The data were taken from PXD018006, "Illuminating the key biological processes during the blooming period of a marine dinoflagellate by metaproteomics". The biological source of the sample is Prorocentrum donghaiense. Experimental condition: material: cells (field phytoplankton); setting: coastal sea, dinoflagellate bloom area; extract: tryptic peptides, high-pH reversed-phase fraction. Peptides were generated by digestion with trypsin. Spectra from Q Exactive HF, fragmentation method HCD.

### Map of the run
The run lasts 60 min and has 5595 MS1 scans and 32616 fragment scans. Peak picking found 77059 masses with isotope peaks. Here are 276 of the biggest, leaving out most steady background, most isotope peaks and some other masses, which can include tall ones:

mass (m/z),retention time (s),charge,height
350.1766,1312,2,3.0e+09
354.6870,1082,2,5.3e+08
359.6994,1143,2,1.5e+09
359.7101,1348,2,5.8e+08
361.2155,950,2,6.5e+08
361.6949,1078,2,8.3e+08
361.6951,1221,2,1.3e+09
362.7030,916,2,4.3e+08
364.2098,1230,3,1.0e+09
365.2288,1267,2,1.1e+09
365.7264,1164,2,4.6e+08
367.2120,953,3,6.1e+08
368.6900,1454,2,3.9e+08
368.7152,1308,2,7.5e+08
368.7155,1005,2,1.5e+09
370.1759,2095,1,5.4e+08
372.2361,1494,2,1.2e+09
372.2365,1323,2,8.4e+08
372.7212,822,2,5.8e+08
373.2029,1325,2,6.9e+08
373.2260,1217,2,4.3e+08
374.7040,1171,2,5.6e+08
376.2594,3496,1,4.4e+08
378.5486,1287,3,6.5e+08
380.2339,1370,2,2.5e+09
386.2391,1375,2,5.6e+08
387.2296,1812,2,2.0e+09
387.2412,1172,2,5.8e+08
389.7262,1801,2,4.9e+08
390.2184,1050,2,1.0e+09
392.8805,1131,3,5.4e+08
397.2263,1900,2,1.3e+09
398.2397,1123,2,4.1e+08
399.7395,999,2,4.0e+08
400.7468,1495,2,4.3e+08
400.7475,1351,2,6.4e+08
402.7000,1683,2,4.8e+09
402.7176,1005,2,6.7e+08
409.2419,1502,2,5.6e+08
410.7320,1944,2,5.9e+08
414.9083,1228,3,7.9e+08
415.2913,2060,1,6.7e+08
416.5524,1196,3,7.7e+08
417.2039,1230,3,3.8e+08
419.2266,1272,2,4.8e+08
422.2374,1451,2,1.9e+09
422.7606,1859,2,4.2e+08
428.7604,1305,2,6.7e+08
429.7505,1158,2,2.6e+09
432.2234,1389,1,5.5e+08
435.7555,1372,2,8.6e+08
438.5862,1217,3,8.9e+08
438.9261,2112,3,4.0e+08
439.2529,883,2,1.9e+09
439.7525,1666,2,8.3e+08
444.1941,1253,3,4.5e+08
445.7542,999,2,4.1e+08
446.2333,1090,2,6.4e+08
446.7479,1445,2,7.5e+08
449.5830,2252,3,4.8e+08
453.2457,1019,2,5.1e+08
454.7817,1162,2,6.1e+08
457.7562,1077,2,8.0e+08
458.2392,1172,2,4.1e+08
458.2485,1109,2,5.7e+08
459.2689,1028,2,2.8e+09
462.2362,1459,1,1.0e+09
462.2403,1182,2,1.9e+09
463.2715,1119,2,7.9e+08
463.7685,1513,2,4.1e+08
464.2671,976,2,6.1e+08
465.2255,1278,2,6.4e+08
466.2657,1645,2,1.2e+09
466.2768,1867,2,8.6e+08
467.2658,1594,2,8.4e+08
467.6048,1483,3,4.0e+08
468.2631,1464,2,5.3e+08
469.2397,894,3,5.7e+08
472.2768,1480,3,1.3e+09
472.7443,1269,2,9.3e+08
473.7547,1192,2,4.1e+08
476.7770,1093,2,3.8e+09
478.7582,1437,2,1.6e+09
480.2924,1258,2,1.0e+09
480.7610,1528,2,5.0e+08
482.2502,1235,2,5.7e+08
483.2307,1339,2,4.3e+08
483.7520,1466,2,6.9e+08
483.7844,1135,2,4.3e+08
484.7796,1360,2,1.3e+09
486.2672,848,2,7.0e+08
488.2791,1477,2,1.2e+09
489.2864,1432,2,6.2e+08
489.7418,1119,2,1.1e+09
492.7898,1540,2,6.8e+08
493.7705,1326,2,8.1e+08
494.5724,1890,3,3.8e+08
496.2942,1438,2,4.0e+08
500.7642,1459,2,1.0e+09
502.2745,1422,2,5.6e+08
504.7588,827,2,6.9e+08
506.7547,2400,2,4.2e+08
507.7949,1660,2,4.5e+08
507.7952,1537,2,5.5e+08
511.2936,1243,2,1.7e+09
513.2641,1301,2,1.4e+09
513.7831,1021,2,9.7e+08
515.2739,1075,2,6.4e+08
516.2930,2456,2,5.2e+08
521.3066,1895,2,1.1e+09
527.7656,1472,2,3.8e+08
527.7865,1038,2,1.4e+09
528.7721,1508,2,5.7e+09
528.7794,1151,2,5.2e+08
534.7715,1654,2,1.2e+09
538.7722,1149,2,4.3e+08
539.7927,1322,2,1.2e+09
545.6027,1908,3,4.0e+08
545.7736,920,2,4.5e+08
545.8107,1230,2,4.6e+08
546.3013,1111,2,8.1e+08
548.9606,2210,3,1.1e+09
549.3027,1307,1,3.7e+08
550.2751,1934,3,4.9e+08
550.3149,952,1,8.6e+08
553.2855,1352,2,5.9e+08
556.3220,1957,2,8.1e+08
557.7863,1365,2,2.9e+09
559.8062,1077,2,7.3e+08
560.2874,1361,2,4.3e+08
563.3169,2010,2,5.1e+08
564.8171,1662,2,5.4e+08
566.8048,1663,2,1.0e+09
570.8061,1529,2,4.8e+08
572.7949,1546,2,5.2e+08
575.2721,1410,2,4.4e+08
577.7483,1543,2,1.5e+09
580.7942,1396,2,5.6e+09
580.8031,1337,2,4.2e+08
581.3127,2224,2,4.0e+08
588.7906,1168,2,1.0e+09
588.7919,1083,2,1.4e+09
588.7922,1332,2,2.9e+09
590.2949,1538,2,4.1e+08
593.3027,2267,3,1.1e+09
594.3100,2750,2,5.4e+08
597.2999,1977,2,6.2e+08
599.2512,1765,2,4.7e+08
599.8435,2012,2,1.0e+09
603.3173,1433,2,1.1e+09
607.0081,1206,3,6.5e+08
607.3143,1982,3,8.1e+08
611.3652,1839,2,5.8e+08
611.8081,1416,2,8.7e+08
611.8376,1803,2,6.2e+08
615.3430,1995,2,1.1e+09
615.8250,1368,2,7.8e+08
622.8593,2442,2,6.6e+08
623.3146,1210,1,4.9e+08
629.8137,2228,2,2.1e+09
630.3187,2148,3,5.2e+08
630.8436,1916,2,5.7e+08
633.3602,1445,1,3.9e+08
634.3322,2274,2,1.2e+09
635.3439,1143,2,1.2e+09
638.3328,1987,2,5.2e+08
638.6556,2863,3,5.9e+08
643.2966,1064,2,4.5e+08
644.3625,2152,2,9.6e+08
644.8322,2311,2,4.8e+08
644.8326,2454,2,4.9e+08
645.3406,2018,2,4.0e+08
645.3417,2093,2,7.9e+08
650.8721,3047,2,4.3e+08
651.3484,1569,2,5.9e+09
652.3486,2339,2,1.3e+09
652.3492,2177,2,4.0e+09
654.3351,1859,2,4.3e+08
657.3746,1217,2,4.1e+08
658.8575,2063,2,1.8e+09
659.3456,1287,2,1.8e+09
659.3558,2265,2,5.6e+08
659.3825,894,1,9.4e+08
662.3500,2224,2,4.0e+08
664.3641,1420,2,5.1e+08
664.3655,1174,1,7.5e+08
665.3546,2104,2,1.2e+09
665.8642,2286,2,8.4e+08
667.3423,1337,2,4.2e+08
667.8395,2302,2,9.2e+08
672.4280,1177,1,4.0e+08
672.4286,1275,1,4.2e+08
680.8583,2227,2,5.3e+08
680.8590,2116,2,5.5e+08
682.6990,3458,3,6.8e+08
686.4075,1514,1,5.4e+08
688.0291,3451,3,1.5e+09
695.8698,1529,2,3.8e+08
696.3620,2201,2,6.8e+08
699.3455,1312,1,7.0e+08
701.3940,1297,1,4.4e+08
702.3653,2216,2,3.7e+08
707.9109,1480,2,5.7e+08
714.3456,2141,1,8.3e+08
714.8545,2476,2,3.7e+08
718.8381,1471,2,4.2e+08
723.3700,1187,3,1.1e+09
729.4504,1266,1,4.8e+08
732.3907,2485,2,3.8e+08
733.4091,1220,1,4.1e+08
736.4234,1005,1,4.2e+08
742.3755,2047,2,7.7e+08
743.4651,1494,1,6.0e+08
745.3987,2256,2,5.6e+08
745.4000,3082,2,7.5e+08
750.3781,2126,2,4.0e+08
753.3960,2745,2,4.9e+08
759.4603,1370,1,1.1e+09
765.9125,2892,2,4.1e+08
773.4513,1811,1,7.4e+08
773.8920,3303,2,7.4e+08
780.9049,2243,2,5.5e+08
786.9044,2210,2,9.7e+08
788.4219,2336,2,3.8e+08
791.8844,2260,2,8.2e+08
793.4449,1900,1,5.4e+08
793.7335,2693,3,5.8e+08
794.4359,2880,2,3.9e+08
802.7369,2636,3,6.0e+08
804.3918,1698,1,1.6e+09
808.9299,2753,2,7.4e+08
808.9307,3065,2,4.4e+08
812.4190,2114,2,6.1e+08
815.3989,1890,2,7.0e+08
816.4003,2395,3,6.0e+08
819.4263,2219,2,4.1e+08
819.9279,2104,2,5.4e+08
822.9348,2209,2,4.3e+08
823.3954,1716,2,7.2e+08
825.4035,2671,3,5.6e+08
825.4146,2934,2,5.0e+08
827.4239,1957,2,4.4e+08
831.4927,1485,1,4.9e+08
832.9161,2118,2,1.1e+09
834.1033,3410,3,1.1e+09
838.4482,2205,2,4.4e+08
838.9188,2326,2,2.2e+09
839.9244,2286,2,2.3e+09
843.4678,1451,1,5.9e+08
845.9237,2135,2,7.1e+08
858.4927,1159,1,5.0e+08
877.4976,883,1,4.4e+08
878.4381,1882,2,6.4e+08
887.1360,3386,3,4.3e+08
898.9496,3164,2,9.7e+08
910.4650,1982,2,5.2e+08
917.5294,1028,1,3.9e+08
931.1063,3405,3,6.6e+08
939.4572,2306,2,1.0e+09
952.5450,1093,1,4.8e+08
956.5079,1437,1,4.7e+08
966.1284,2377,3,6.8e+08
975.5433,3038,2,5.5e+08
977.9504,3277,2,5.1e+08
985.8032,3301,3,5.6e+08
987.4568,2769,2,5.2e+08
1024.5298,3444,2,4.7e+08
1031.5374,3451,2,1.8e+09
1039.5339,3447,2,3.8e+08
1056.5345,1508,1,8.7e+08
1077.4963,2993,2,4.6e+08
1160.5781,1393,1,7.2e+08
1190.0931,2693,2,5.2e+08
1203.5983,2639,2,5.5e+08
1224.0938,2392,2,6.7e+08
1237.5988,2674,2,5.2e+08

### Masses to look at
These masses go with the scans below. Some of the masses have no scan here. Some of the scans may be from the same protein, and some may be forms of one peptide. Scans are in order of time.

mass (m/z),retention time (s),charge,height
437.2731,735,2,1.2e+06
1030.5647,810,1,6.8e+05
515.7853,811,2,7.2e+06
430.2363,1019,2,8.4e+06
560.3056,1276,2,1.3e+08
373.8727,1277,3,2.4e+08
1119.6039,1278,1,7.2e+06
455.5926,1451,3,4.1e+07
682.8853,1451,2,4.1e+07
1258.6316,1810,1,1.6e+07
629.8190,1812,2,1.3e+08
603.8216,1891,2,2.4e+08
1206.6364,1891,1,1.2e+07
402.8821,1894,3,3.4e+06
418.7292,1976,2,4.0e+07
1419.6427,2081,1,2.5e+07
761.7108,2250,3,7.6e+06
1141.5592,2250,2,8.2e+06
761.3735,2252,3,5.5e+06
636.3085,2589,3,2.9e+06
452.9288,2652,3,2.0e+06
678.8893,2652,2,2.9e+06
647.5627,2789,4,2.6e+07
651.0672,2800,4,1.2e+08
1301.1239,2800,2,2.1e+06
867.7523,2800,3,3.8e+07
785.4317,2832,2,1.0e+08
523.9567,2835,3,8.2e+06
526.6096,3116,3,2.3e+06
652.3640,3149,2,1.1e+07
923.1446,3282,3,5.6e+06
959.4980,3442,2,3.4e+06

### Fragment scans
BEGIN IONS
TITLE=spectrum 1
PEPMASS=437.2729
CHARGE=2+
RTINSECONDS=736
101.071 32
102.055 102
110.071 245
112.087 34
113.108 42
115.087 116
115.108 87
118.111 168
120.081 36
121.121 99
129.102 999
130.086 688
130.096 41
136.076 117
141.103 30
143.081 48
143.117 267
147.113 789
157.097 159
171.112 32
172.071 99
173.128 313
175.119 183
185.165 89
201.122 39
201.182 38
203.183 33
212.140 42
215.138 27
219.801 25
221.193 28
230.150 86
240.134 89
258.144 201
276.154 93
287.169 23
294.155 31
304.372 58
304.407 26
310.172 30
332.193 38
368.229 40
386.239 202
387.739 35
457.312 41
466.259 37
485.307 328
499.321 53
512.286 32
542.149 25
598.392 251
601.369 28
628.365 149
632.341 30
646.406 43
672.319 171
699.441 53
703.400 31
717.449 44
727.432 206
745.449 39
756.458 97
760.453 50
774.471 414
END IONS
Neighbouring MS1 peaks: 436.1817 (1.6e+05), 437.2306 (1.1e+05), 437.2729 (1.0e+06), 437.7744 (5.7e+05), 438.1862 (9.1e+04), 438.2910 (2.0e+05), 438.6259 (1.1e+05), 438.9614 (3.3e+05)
Fragment matches:
147.113  y1
276.154  y2
745.449  y6
258.144  b2
386.239  b3
485.307  b4
598.392  b5
727.432  b6
129.102  y1-H2O
130.086  y1-NH3
240.134  b2-H2O
368.229  b3-H2O
230.150  a2
457.312  a4
699.441  a6
102.055  E immonium
Rank 1: KEKVLEK
Confidence: medium
Protein: Uncharacterized protein (PCOR1329_LOCUS5990, A0ABN9PU71, Prorocentrum cordatum), if the peptide is right

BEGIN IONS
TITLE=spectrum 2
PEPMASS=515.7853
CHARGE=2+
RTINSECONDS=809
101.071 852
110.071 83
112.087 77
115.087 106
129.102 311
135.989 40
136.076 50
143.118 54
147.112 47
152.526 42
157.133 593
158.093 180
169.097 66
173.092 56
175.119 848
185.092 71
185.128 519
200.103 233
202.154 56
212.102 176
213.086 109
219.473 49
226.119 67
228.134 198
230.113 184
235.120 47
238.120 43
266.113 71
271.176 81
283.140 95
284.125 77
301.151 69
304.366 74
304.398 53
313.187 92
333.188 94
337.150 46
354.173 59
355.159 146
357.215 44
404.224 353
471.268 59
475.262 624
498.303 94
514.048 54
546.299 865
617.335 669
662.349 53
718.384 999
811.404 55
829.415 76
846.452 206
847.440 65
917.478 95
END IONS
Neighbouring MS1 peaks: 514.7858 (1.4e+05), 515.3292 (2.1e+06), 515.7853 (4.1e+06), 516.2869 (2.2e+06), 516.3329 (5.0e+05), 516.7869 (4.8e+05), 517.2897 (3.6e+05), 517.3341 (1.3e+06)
Fragment matches:
175.119  y1
333.188  y3
404.224  y4
475.262  y5
546.299  y6
617.335  y7
718.384  y8
917.478  y10
185.128  b2
313.187  b3
158.093  y1-NH3
829.415  y9-NH3
157.133  a2
173.092  int TA
200.103  int AQ
212.102  int QT-H2O
230.113  int QT
283.140  int AQT-H2O
301.151  int AQT
101.071  Q immonium
112.087  R-NH3 immonium
Rank 1: LAQTAAAASAR
Confidence: high
Protein: Uncharacterized protein (PCOR1329_LOCUS52341, A0ABN9UWX4, Prorocentrum cordatum)

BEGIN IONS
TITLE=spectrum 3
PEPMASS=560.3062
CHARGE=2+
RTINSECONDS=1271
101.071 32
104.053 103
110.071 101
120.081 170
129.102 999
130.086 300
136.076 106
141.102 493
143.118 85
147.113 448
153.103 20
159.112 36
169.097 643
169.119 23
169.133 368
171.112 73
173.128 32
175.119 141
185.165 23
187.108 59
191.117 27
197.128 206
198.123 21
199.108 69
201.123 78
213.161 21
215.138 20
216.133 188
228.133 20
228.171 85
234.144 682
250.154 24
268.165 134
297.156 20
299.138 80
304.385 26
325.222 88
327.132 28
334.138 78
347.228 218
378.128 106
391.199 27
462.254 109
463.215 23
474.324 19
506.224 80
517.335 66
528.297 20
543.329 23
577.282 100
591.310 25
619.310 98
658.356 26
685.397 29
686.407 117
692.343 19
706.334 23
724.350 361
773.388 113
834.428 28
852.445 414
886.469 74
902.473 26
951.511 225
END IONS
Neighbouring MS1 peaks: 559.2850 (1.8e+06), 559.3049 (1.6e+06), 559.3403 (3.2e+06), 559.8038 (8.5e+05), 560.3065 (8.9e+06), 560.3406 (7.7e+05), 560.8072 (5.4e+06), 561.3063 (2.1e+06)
Fragment matches:
147.113  y1
234.144  y2
347.228  y3
462.254  y4
577.282  y5
724.350  y6
852.445  y7
951.511  y8
169.097  b2
268.165  b3
543.329  b5
658.356  b6
773.388  b7
886.469  b8
129.102  y1-H2O
130.086  y1-NH3
216.133  y2-H2O
706.334  y6-H2O
834.428  y7-H2O
250.154  b3-H2O
141.102  a2
169.133  int PV-CO
173.128  int IS-CO
197.128  int PV
201.123  int IS
228.171  int VK
325.222  int PVK
378.128  int FDD
391.199  int KFD
506.224  int KFDD
120.081  F immonium
Rank 1: APVKFDDISK
Confidence: high
Protein: Uncharacterized protein (PCOR1329_LOCUS66673, A0ABN9WET5, Prorocentrum cordatum)

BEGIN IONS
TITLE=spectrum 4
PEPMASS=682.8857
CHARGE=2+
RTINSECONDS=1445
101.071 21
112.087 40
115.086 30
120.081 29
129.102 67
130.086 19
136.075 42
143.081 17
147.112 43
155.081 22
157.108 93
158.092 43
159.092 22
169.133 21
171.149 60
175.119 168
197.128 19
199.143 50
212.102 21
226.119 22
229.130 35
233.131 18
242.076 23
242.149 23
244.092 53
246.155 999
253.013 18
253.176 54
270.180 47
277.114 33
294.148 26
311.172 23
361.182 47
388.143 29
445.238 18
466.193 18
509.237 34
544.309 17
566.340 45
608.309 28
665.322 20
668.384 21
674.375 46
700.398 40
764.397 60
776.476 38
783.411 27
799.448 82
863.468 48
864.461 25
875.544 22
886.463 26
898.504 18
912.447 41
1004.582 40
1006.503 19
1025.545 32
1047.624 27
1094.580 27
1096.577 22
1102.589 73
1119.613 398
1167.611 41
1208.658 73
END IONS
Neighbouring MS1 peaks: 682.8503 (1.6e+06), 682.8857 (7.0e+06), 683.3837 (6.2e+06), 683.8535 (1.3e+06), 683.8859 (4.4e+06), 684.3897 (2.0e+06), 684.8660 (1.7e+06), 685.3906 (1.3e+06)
Fragment matches:
175.119  y1
246.155  y2
361.182  y3
898.504  y8
1208.658  y11
566.340  b5
776.476  b7
875.544  b8
1004.582  b9
1119.613  b10
157.108  y1-H2O
158.092  y1-NH3
229.130  y2-NH3
1094.580  y10-NH3
1102.589  b10-NH3
674.375  prec-NH3 2+
169.133  int VP-CO
171.149  int VV-CO
197.128  int VP
199.143  int VV
212.102  int PN
311.172  int PNV
112.087  R-NH3 immonium
Rank 1: RPNVVPIVEDAR
Confidence: high
Protein: rRNA 2'-O-methyltransferase fibrillarin (PCOR1329_LOCUS78496, A0ABN9XSI9, Prorocentrum cordatum)

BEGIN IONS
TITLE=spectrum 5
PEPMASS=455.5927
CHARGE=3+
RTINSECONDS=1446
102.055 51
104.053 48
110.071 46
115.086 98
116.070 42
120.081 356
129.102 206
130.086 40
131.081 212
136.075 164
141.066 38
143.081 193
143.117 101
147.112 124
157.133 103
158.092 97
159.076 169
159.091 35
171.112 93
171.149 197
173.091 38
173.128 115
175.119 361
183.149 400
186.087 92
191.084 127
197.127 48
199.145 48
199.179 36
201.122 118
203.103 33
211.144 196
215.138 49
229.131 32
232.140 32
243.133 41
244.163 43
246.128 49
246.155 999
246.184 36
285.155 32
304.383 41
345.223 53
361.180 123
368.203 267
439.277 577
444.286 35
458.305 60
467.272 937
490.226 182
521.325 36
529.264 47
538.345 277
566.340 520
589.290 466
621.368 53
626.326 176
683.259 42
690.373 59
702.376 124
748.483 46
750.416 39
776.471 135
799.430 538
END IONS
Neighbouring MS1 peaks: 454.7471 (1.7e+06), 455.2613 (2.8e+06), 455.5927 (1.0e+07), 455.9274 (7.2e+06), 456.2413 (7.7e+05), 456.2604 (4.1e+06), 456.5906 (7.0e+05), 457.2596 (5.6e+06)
Same neutral mass as scan 4, in a different charge state and at about the same time. The peaks in common include that scan's b5, b7, y1, y2 and y3.
Fragment matches:
175.119  y1
246.155  y2
361.180  y3
490.226  y4
589.290  y5
702.376  y6
799.430  y7
368.203  b3
467.272  b4
566.340  b5
776.471  b7
158.092  y1-NH3
229.131  y2-NH3
439.277  a4
538.345  a5
748.483  a7
171.149  int VV-CO
183.149  int PI-CO
197.127  int VP
199.145  int VV
211.144  int PI
102.055  E immonium
Rank 1: RPNVVPIVEDAR
Confidence: high
Protein: rRNA 2'-O-methyltransferase fibrillarin (PCOR1329_LOCUS78496, A0ABN9XSI9, Prorocentrum cordatum)

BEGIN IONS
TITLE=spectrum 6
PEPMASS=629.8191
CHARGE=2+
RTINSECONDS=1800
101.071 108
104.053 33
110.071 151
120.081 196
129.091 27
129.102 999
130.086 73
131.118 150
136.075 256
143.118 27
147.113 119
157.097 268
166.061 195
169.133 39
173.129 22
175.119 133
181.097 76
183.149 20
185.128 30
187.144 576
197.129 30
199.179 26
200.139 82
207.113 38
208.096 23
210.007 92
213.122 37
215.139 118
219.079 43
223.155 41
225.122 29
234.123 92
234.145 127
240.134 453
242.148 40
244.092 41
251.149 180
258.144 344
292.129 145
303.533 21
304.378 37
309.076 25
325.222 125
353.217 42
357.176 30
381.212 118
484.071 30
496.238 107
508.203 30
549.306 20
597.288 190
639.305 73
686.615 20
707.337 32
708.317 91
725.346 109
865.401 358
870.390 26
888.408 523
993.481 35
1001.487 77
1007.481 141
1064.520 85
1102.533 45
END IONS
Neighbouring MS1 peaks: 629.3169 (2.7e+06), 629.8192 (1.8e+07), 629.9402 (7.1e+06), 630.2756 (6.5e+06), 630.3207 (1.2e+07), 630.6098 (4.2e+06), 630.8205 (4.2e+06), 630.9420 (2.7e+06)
Fragment matches:
147.113  y1
234.145  y2
381.212  y3
496.238  y4
597.288  y5
725.346  y6
888.408  y7
1001.487  y8
1102.533  y9
157.097  b2
258.144  b3
130.086  y1-NH3
707.337  y6-H2O
708.317  y6-NH3
870.390  y7-H2O
240.134  b3-H2O
353.217  b4-H2O
1007.481  b9-H2O
129.102  a2
187.144  int TI-CO
197.129  int TI-H2O
215.139  int TI
292.129  int YQ
508.203  int YQTD
101.071  Q immonium
120.081  F immonium
136.075  Y immonium
Rank 1: GVTIYQTDFSK
Confidence: high
Protein: Uncharacterized protein (PCOR1329_LOCUS18811, A0ABN9R9G7, Prorocentrum cordatum)

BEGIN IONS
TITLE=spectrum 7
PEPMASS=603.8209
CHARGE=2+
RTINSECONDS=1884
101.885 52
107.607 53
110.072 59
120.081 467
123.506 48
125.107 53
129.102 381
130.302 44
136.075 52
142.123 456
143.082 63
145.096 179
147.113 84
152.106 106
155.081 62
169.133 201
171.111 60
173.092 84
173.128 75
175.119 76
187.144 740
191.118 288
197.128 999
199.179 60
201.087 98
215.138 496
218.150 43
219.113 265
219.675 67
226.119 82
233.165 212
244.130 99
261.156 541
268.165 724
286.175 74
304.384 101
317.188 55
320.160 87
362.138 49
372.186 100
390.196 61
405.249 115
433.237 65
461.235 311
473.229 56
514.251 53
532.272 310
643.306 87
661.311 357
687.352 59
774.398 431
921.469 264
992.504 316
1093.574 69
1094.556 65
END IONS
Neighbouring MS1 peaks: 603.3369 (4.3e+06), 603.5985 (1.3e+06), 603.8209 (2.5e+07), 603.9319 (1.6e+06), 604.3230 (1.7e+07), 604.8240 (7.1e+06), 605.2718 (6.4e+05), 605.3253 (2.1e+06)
Fragment matches:
147.113  y1
261.156  y2
390.196  y3
461.235  y4
532.272  y5
661.311  y6
774.398  y7
921.469  y8
992.504  y9
215.138  b2
286.175  b3
433.237  b4
129.102  y1-H2O
244.130  y2-NH3
372.186  y3-H2O
643.306  y6-H2O
197.128  b2-H2O
268.165  b3-H2O
187.144  a2
405.249  a4
143.082  int AA
145.096  int TA-CO
155.081  int TA-H2O
173.092  int TA
191.118  int AF-CO
201.087  int EA
219.113  int AF
320.160  int TAF
120.081  F immonium
Rank 1: LTAFIEAAENK
Confidence: high
Protein: Uncharacterized protein (PCOR1329_LOCUS37099, A0ABN9TAG7, Prorocentrum cordatum)

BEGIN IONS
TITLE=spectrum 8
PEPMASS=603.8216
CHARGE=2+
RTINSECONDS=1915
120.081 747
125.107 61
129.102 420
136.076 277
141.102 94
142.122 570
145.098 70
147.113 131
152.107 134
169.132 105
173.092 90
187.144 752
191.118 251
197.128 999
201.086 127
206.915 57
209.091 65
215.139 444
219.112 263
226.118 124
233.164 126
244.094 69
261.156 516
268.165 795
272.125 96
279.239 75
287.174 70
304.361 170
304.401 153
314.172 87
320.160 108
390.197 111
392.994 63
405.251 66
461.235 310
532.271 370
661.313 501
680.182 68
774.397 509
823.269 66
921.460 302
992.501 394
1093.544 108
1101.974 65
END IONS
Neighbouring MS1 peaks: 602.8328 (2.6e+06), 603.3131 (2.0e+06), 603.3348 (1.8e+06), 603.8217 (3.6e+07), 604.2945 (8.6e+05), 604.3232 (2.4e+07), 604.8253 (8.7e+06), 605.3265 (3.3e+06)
The same precursor as scan 7. Shared peaks include that scan's y2, y3, y4, y5, y6, y7, y8 and y9.
Fragment matches:
147.113  y1
261.156  y2
390.197  y3
461.235  y4
532.271  y5
661.313  y6
774.397  y7
921.460  y8
992.501  y9
1093.544  y10
215.139  b2
129.102  y1-H2O
197.128  b2-H2O
268.165  b3-H2O
187.144  a2
145.098  int TA-CO
173.092  int TA
191.118  int AF-CO
201.086  int EA
219.112  int AF
244.094  int EN
272.125  int EAA
314.172  int IEA
320.160  int TAF
120.081  F immonium
Rank 1: LTAFIEAAENK
Confidence: high
Protein: Uncharacterized protein (PCOR1329_LOCUS37099, A0ABN9TAG7, Prorocentrum cordatum)

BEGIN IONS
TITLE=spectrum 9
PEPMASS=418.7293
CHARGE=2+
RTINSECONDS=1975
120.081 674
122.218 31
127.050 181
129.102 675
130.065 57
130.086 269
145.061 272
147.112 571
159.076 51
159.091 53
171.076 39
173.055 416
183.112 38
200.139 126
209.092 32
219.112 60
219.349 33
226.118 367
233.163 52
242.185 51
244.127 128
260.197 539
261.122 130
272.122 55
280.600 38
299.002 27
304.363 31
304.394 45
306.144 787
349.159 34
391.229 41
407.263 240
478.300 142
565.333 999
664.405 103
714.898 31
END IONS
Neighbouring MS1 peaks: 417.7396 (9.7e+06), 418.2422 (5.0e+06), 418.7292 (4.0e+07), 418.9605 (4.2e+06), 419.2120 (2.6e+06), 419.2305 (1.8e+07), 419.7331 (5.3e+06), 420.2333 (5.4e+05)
Fragment matches:
147.112  y1
260.197  y2
407.263  y3
478.300  y4
565.333  y5
664.405  y6
173.055  b2
272.122  b3
129.102  y1-H2O
130.086  y1-NH3
242.185  y2-H2O
145.061  a2
244.127  a3
159.076  int SA
219.112  int AF
306.144  int SAF
120.081  F immonium
Rank 1: DGVSAFLK
Confidence: high
Protein: Phospholipase B-like (PCOR1329_LOCUS2468, A0ABN9PJ45, Prorocentrum cordatum)

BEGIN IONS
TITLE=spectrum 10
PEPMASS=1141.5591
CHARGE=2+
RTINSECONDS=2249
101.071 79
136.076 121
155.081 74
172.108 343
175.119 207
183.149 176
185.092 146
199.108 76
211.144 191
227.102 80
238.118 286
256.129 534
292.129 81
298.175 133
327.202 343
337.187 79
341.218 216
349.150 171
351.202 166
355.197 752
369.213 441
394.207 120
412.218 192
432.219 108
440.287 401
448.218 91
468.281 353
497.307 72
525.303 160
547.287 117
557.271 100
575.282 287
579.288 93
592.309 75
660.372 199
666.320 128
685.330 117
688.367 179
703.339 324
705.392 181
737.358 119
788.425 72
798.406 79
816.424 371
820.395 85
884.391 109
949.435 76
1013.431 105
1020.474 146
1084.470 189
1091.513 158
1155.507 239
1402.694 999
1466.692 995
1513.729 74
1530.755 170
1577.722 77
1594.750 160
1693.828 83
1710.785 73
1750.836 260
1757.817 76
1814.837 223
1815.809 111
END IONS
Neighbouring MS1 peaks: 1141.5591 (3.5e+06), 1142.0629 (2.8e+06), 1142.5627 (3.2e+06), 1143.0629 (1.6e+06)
Fragment matches:
175.119  y1
432.219  y3
579.288  y4
666.320  y5
737.358  y6
1084.470  y9
1155.507  y10
685.330  y12 2+
1466.692  y13
1594.750  y14
1757.817  y15
1814.837  y16
211.144  b2
298.175  b3
369.213  b4
468.281  b5
525.303  b6
688.367  b7
816.424  b8
1577.722  y14-NH3
351.202  b4-H2O
798.406  b8-H2O
183.149  a2
341.218  a4
440.287  a5
497.307  a6
660.372  a7
788.425  a8
238.118  int PSA-H2O
256.129  int PSA
349.150  int GYQ
355.197  int PSAV
412.218  int PSAVG
448.218  int VGYQ
575.282  int PSAVGY
101.071  Q immonium
136.076  Y immonium
Rank 1: IPSAVGYQPTLASEMASFQER
Confidence: high
Protein: H(+)-transporting two-sector ATPase (atpB, A8CCZ5, Prorocentrum micans)

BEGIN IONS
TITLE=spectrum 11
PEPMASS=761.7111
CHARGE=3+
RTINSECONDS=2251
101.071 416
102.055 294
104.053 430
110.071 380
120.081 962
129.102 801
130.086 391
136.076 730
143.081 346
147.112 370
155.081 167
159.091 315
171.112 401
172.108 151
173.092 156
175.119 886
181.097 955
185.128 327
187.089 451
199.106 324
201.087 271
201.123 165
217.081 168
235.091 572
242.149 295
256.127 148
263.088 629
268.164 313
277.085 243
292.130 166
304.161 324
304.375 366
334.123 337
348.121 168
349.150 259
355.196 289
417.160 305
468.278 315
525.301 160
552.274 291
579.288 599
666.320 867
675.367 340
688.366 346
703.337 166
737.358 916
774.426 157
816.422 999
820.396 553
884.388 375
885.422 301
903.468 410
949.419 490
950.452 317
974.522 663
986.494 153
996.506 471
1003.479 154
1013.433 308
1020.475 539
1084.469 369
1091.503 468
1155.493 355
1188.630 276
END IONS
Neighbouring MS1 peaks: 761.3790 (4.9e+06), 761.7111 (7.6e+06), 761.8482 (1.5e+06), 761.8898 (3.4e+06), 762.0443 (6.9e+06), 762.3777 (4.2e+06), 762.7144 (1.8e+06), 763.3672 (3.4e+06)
Fragment matches:
175.119  y1
304.161  y2
579.288  y4
666.320  y5
737.358  y6
1084.469  y9
1155.493  y10
468.278  b5
525.301  b6
688.366  b7
816.422  b8
996.506  b10-H2O
256.127  int PSA
348.121  int SEM
349.150  int GYQ
355.196  int PSAV
101.071  Q immonium
102.055  E immonium
104.053  M immonium
120.081  F immonium
136.076  Y immonium
Rank 1: IPSAVGYQPTLASEMASFQER via the M+1 peak
Confidence: high
Protein: H(+)-transporting two-sector ATPase (atpB, A8CCZ5, Prorocentrum micans)

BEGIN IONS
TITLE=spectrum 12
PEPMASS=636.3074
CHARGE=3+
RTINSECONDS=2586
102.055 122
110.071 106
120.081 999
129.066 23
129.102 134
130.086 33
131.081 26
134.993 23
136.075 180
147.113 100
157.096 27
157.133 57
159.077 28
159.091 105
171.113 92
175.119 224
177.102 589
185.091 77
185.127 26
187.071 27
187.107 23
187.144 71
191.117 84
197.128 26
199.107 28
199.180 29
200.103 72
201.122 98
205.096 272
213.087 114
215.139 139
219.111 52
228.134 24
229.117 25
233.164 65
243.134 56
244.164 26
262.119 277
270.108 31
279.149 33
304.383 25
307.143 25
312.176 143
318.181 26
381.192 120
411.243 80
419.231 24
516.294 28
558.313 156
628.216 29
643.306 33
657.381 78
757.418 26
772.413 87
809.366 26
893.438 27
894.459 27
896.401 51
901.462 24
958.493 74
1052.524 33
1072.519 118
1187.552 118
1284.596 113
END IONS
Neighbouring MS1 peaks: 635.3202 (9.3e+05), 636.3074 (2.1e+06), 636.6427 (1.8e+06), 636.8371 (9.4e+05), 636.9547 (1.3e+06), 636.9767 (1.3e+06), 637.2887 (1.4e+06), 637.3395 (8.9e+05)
Fragment matches:
175.119  y1
312.176  y2
411.243  y3
558.313  y4
657.381  y5
772.413  y6
901.462  y7
1072.519  y10
1187.552  y11
1284.596  y12
205.096  b2
262.119  b3
177.102  a2
159.077  int GE-CO
171.113  int TP-CO
185.091  int PD-CO
187.071  int GE
187.144  int IT-CO
197.128  int IT-H2O
199.107  int TP
213.087  int PD
215.139  int IT
270.108  int PDG
318.181  int GFI
419.231  int GFIT
102.055  E immonium
110.071  H immonium
120.081  F immonium
Rank 1: GFGFITPDGGGEDVFVHR
Confidence: high
Protein: CSD domain-containing protein (PCOR1329_LOCUS52601, A0ABN9UXJ0, Prorocentrum cordatum)

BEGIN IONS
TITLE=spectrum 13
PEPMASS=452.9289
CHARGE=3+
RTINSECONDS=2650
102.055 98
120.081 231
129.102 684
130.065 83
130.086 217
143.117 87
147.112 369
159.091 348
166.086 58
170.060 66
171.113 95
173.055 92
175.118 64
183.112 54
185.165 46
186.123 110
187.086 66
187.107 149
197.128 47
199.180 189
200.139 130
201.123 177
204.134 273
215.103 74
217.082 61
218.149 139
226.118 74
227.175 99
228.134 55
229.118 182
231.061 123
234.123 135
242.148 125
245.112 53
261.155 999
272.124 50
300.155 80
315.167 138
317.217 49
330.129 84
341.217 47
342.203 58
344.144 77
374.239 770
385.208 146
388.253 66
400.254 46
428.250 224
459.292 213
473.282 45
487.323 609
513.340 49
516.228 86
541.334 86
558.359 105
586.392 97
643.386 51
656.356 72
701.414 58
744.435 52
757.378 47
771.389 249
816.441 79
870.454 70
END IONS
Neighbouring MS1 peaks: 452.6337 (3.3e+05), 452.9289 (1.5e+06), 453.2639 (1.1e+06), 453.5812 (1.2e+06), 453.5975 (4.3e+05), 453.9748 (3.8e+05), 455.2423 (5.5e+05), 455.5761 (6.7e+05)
Fragment matches:
147.112  y1
204.134  y2
261.155  y3
374.239  y4
487.323  y5
586.392  y6
701.414  y7
816.441  y8
200.139  b2
315.167  b3
428.250  b4
541.334  b5
656.356  b6
771.389  b7
870.454  b8
129.102  y1-H2O
130.086  y1-NH3
186.123  y2-H2O
187.107  y2-NH3
183.112  b2-NH3
400.254  a4
513.340  a5
143.117  int LG-CO
171.113  int LG
199.180  int LI-CO
201.123  int DL-CO
215.103  int DV
227.175  int LI
228.134  int LGG
229.118  int DL
231.061  int DD
330.129  int DDV
341.217  int LLGG
342.203  int DLI
344.144  int IDD
Rank 1: AKDLIDDVLLGGK
Confidence: high
Protein: Uncharacterized protein (PCOR1329_LOCUS55085, A0ABN9V913, Prorocentrum cordatum)

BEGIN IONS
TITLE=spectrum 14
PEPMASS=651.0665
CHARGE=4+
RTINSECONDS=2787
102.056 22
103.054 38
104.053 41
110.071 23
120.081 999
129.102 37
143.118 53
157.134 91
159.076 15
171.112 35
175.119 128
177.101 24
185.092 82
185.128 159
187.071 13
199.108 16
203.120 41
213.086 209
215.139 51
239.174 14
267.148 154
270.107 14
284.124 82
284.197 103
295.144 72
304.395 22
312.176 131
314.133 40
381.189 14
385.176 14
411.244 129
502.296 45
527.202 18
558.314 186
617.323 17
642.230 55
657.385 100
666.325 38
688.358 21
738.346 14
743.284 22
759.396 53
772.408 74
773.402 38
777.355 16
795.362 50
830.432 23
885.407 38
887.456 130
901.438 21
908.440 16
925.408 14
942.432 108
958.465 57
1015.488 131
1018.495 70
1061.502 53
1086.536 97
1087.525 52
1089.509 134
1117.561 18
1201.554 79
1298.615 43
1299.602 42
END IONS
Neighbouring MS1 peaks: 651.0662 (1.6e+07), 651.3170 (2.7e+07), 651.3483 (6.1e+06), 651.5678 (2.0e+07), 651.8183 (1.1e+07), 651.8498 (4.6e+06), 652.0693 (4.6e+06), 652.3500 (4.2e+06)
Fragment matches: nothing assigned
Rank 1: no reliable match

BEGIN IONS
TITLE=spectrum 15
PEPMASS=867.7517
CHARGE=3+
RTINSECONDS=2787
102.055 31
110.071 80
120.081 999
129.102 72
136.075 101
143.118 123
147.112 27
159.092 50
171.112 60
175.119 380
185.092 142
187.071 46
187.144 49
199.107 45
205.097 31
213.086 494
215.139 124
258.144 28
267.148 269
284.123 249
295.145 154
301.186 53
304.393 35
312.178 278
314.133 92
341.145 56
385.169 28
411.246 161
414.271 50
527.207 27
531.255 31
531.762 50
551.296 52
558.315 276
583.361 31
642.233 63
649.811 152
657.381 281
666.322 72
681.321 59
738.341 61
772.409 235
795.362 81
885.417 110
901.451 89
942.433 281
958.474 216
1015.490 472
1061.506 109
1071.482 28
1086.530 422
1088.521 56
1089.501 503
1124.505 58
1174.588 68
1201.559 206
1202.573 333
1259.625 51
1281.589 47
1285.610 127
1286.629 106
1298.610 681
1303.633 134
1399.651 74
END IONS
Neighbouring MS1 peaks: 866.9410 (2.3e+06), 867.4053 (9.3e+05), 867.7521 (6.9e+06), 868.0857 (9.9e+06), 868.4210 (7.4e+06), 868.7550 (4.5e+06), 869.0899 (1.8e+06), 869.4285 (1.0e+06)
Fragment matches: nothing assigned
Rank 1: no peptide assigned

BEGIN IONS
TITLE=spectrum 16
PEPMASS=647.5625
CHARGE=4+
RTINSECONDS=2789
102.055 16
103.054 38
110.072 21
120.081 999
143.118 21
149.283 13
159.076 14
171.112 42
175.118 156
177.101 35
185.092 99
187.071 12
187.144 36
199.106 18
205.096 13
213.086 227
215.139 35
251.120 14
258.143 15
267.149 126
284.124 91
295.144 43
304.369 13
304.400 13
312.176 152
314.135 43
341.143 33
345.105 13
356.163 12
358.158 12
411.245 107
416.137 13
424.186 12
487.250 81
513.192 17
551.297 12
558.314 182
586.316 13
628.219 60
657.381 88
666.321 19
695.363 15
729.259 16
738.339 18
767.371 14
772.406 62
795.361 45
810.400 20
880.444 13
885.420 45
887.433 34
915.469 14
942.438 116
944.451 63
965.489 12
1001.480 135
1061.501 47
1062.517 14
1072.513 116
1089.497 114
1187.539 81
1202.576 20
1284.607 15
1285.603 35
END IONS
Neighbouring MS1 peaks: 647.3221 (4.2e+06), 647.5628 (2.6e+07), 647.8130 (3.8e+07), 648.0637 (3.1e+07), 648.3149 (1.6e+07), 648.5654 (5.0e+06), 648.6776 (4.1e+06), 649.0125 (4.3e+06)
Fragment matches: nothing assigned
Rank 1: no confident match

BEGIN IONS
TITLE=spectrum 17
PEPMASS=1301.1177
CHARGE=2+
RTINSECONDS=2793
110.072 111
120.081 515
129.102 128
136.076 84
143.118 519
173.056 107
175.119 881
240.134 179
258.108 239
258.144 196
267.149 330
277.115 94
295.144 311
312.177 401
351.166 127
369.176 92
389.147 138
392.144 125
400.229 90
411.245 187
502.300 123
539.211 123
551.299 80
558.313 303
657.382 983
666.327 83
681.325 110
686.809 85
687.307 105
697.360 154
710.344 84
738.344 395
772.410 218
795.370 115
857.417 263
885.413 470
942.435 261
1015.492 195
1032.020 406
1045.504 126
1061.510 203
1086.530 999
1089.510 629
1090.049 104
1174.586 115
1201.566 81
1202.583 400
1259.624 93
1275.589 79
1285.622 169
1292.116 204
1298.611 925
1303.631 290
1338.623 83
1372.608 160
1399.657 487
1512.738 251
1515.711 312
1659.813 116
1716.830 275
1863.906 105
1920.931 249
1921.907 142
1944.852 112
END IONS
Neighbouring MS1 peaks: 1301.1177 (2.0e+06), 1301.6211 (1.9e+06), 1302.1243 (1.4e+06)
Fragment matches: nothing assigned
Rank 1: unknown

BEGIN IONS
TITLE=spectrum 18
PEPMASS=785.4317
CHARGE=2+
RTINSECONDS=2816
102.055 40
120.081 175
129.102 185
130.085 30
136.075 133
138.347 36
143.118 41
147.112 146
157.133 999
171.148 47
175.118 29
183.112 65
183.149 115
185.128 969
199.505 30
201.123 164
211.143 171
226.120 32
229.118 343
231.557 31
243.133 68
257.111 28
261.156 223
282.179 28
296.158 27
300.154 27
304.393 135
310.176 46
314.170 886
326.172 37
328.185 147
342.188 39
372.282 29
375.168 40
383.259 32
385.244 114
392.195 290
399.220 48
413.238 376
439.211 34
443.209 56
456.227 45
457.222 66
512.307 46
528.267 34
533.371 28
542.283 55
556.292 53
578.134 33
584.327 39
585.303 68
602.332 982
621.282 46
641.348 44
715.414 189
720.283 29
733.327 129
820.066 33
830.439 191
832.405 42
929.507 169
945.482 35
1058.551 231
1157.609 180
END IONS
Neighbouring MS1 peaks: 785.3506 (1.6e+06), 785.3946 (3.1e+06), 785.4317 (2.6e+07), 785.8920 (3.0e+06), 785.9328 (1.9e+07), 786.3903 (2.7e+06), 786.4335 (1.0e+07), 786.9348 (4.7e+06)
Fragment matches:
147.112  y1
261.156  y2
392.195  y3
602.332  y5
715.414  y6
830.439  y7
929.507  y8
1058.551  y9
1157.609  y10
185.128  b2
314.170  b3
413.238  b4
512.307  b5
641.348  b6
129.102  y1-H2O
130.085  y1-NH3
375.168  y3-NH3
585.303  y5-NH3
296.158  b3-H2O
157.133  a2
385.244  a4
183.149  int IP-CO
201.123  int EV-CO
211.143  int IP
229.118  int EV
243.133  int IE
310.176  int EVV-H2O
326.172  int DIP
328.185  int EVV
443.209  int VEVD
456.227  int PIMN
102.055  E immonium
Rank 1: AIEVVEVDIPIMNK
Confidence: high
Protein: Thioredoxin domain-containing protein (PCOR1329_LOCUS66999, A0ABN9WG22, Prorocentrum cordatum)

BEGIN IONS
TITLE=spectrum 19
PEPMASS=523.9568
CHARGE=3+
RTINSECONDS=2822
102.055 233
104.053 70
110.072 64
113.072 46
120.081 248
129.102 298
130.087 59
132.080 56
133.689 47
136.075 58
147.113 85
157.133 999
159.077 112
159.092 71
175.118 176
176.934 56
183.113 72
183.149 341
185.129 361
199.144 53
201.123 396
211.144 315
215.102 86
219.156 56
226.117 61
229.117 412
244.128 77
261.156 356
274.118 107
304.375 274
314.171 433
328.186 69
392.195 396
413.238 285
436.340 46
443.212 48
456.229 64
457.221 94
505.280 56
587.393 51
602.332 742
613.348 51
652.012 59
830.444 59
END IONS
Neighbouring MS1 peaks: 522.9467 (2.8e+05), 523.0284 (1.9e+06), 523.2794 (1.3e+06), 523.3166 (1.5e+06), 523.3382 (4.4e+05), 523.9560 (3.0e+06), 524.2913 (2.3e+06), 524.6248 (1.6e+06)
The same neutral mass as scan 18, at another charge and at about the same time. Shared peaks include scan 18's b2, b3, b4, y1, y2, y3, y5 and y7.
Fragment matches:
147.113  y1
261.156  y2
392.195  y3
505.280  y4
602.332  y5
830.444  y7
185.129  b2
314.171  b3
413.238  b4
129.102  y1-H2O
130.087  y1-NH3
244.128  y2-NH3
157.133  a2
183.149  int IP-CO
199.144  int VV
201.123  int EV-CO
211.144  int IP
215.102  int VD
229.117  int EV
328.186  int EVV
443.212  int VEVD
456.229  int PIMN
102.055  E immonium
104.053  M immonium
Rank 1: AIEVVEVDIPIMNK
Confidence: high
Protein: Thioredoxin domain-containing protein (PCOR1329_LOCUS66999, A0ABN9WG22, Prorocentrum cordatum)

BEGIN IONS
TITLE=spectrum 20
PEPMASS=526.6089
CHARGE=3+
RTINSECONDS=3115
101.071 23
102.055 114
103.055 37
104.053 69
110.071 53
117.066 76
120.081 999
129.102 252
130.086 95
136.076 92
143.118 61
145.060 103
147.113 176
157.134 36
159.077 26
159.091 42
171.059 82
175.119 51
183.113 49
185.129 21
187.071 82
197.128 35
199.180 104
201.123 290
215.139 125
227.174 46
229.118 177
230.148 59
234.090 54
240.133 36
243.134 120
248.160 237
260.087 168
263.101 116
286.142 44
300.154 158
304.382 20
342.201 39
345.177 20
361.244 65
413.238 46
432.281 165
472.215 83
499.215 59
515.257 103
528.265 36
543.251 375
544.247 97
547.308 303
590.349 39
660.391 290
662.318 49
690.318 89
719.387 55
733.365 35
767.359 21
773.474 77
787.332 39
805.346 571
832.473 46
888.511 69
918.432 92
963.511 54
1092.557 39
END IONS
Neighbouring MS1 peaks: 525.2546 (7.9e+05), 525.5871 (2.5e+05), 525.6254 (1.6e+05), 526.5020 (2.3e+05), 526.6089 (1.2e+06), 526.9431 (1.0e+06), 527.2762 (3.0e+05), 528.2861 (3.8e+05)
Fragment matches:
147.113  y1
248.160  y2
361.244  y3
432.281  y4
547.308  y5
660.391  y6
773.474  y7
472.215  b4
543.251  b5
690.318  b6
805.346  b7
918.432  b8
129.102  y1-H2O
130.086  y1-NH3
230.148  y2-H2O
787.332  b7-H2O
102.055  a1
515.257  a5
157.134  int AL-CO
159.077  int DA-CO
185.129  int AL
187.071  int DA
197.128  int LT-H2O
199.180  int LL-CO
201.123  int DL-CO
215.139  int LT
227.174  int LL
229.118  int DL
263.101  int FD
300.154  int LDA
342.201  int DLL
413.238  int LLDA
120.081  F immonium
Rank 1: ERDAAFDLLDALTK
Confidence: high
Protein: Uncharacterized protein (PCOR1329_LOCUS46146, A0ABN9U9Q5, Prorocentrum cordatum)

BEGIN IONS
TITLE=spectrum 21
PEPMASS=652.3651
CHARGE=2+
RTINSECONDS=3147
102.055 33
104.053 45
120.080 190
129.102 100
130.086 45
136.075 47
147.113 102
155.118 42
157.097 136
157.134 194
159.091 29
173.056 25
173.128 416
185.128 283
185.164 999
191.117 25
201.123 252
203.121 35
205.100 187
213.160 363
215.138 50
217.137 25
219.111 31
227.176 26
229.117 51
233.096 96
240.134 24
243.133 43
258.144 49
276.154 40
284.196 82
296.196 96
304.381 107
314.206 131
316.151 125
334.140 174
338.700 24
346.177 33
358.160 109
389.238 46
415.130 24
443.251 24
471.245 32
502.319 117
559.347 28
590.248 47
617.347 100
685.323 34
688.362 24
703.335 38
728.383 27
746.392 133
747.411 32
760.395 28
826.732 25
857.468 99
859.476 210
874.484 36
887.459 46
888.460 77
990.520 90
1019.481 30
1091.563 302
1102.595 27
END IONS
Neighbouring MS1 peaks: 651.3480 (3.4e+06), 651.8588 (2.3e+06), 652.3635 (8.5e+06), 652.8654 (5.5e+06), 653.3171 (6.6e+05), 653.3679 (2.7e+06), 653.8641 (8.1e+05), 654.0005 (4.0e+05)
Fragment matches: nothing assigned
Rank 1: unknown

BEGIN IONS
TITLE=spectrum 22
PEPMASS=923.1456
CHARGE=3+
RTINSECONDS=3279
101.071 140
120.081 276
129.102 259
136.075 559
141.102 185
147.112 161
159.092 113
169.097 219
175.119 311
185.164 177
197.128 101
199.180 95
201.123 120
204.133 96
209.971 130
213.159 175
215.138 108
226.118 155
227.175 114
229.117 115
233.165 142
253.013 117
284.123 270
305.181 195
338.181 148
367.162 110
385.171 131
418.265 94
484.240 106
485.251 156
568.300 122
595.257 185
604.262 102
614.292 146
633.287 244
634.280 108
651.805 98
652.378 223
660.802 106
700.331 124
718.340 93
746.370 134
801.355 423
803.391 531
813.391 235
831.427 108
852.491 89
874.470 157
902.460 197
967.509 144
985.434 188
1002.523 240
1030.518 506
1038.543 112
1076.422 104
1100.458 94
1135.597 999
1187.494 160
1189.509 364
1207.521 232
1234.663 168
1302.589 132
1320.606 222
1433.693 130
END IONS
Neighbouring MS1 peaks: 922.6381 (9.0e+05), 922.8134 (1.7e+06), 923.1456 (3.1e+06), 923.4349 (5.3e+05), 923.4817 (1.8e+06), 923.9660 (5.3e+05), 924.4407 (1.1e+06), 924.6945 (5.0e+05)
Fragment matches:
147.112  y1
204.133  y2
305.181  y3
418.265  y4
852.491  y8
967.509  y9
1038.543  y10
1135.597  y11
568.300  y11 2+
1234.663  y12
229.117  b2
1207.521  b11
604.262  b11 2+
1320.606  b12
660.802  b12 2+
1433.693  b13
129.102  y1-H2O
1189.509  b11-H2O
595.257  b11-H2O 2+
1302.589  b12-H2O
651.805  b12-H2O 2+
201.123  a2
284.123  int PDA
385.171  int PADT
484.240  int PADTV
120.081  F immonium
Rank 1: IDNPDAHDDLTILVVPADTVSFITGK via the M+1 peak
Confidence: high
Protein: K Homology domain-containing protein (PCOR1329_LOCUS74211, A0ABN9X7S1, Prorocentrum cordatum)

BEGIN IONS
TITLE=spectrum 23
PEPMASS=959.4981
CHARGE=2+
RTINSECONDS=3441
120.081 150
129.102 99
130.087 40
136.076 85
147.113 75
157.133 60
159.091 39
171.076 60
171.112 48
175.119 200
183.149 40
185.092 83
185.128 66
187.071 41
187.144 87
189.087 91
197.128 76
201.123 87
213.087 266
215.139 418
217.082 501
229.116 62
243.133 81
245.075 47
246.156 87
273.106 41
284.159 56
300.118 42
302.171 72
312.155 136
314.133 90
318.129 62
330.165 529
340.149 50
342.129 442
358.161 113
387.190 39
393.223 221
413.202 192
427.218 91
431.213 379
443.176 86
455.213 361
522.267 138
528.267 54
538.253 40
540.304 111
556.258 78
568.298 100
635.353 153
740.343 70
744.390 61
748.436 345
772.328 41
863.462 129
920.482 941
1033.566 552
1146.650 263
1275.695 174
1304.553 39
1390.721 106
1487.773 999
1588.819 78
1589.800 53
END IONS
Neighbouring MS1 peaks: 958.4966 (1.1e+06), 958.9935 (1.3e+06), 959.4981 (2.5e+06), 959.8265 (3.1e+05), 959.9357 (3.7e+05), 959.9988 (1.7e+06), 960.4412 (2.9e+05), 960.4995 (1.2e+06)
Fragment matches:
175.119  y1
246.156  y2
393.223  y3
522.267  y4
635.353  y5
748.436  y6
863.462  y7
920.482  y8
1033.566  y9
1146.650  y10
1275.695  y11
1390.721  y12
1487.773  y13
744.390  y13 2+
1588.819  y14
217.082  b2
330.165  b3
431.213  b4
528.267  b5
772.328  b7
312.155  b3-H2O
413.202  b4-H2O
189.087  a2
302.171  a3
171.112  int LG
185.092  int PD-CO
187.144  int IT-CO
197.128  int IT-H2O
201.123  int DI-CO
213.087  int PD
215.139  int IT
229.116  int DI
243.133  int EL
245.075  int DE
314.133  int TPD
340.149  int DEL-H2O
342.129  int PDE
358.161  int DEL
427.218  int DITP
443.176  int TPDE
455.213  int PDEL
568.298  int PDELL
120.081  F immonium
Rank 1: TDITPDELLGDILEFAR
Confidence: high
Protein: PUM-HD domain-containing protein (PCOR1329_LOCUS2789, A0ABN9PGJ8, Prorocentrum cordatum)

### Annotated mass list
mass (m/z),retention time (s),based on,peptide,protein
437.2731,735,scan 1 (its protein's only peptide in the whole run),KEKVLEK (uncertain),"Uncharacterized protein (A0ABN9PU71), if the peptide is right (rests on one peptide)"
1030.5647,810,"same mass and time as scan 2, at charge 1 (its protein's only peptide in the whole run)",LAQTAAAASAR,Uncharacterized protein (A0ABN9UWX4) (rests on one peptide)
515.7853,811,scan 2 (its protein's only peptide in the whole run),LAQTAAAASAR,Uncharacterized protein (A0ABN9UWX4) (rests on one peptide)
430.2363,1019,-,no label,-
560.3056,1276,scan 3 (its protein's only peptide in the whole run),APVKFDDISK,Uncharacterized protein (A0ABN9WET5) (rests on one peptide)
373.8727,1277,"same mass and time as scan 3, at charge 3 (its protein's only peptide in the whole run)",APVKFDDISK,Uncharacterized protein (A0ABN9WET5) (rests on one peptide)
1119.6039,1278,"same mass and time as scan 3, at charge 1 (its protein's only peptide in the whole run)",APVKFDDISK,Uncharacterized protein (A0ABN9WET5) (rests on one peptide)
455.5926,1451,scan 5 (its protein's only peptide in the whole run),RPNVVPIVEDAR,rRNA 2'-O-methyltransferase fibrillarin (A0ABN9XSI9) (rests on one peptide)
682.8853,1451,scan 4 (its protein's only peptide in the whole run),RPNVVPIVEDAR,rRNA 2'-O-methyltransferase fibrillarin (A0ABN9XSI9) (rests on one peptide)
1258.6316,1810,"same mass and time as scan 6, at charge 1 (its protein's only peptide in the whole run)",GVTIYQTDFSK,Uncharacterized protein (A0ABN9R9G7) (rests on one peptide)
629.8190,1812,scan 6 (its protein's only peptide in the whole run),GVTIYQTDFSK,Uncharacterized protein (A0ABN9R9G7) (rests on one peptide)
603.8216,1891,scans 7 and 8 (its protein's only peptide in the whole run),LTAFIEAAENK,Uncharacterized protein (A0ABN9TAG7) (rests on one peptide)
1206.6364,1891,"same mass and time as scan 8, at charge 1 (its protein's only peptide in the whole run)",LTAFIEAAENK,Uncharacterized protein (A0ABN9TAG7) (rests on one peptide)
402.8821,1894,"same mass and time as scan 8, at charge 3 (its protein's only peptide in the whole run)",LTAFIEAAENK,Uncharacterized protein (A0ABN9TAG7) (rests on one peptide)
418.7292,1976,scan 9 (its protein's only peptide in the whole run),DGVSAFLK,Phospholipase B-like (A0ABN9PJ45) (rests on one peptide)
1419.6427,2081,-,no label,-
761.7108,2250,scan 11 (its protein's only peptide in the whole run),IPSAVGYQPTLASEMASFQER via the M+1 peak,atpB (rests on one peptide)
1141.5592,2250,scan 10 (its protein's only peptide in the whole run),IPSAVGYQPTLASEMASFQER,atpB (rests on one peptide)
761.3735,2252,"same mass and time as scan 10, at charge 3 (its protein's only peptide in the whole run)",IPSAVGYQPTLASEMASFQER,atpB (rests on one peptide)
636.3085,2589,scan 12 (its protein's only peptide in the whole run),GFGFITPDGGGEDVFVHR,CSD domain-containing protein (A0ABN9UXJ0) (rests on one peptide)
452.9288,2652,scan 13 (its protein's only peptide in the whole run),AKDLIDDVLLGGK,Uncharacterized protein (A0ABN9V913) (rests on one peptide)
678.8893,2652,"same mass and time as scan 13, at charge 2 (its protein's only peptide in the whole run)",AKDLIDDVLLGGK,Uncharacterized protein (A0ABN9V913) (rests on one peptide)
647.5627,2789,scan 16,no label,-
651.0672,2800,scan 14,no label,-
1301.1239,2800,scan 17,no label,-
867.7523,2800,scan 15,no label,-
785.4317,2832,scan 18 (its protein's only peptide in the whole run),AIEVVEVDIPIMNK,Thioredoxin domain-containing protein (A0ABN9WG22) (rests on one peptide)
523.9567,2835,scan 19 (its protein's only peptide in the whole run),AIEVVEVDIPIMNK,Thioredoxin domain-containing protein (A0ABN9WG22) (rests on one peptide)
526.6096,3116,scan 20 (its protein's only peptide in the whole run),ERDAAFDLLDALTK,Uncharacterized protein (A0ABN9U9Q5) (rests on one peptide)
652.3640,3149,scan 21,no label,-
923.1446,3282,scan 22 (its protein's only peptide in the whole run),IDNPDAHDDLTILVVPADTVSFITGK via the M+1 peak,K Homology domain-containing protein (A0ABN9X7S1) (rests on one peptide)
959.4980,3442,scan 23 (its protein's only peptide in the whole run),TDITPDELLGDILEFAR,PUM-HD domain-containing protein (A0ABN9PGJ8) (rests on one peptide)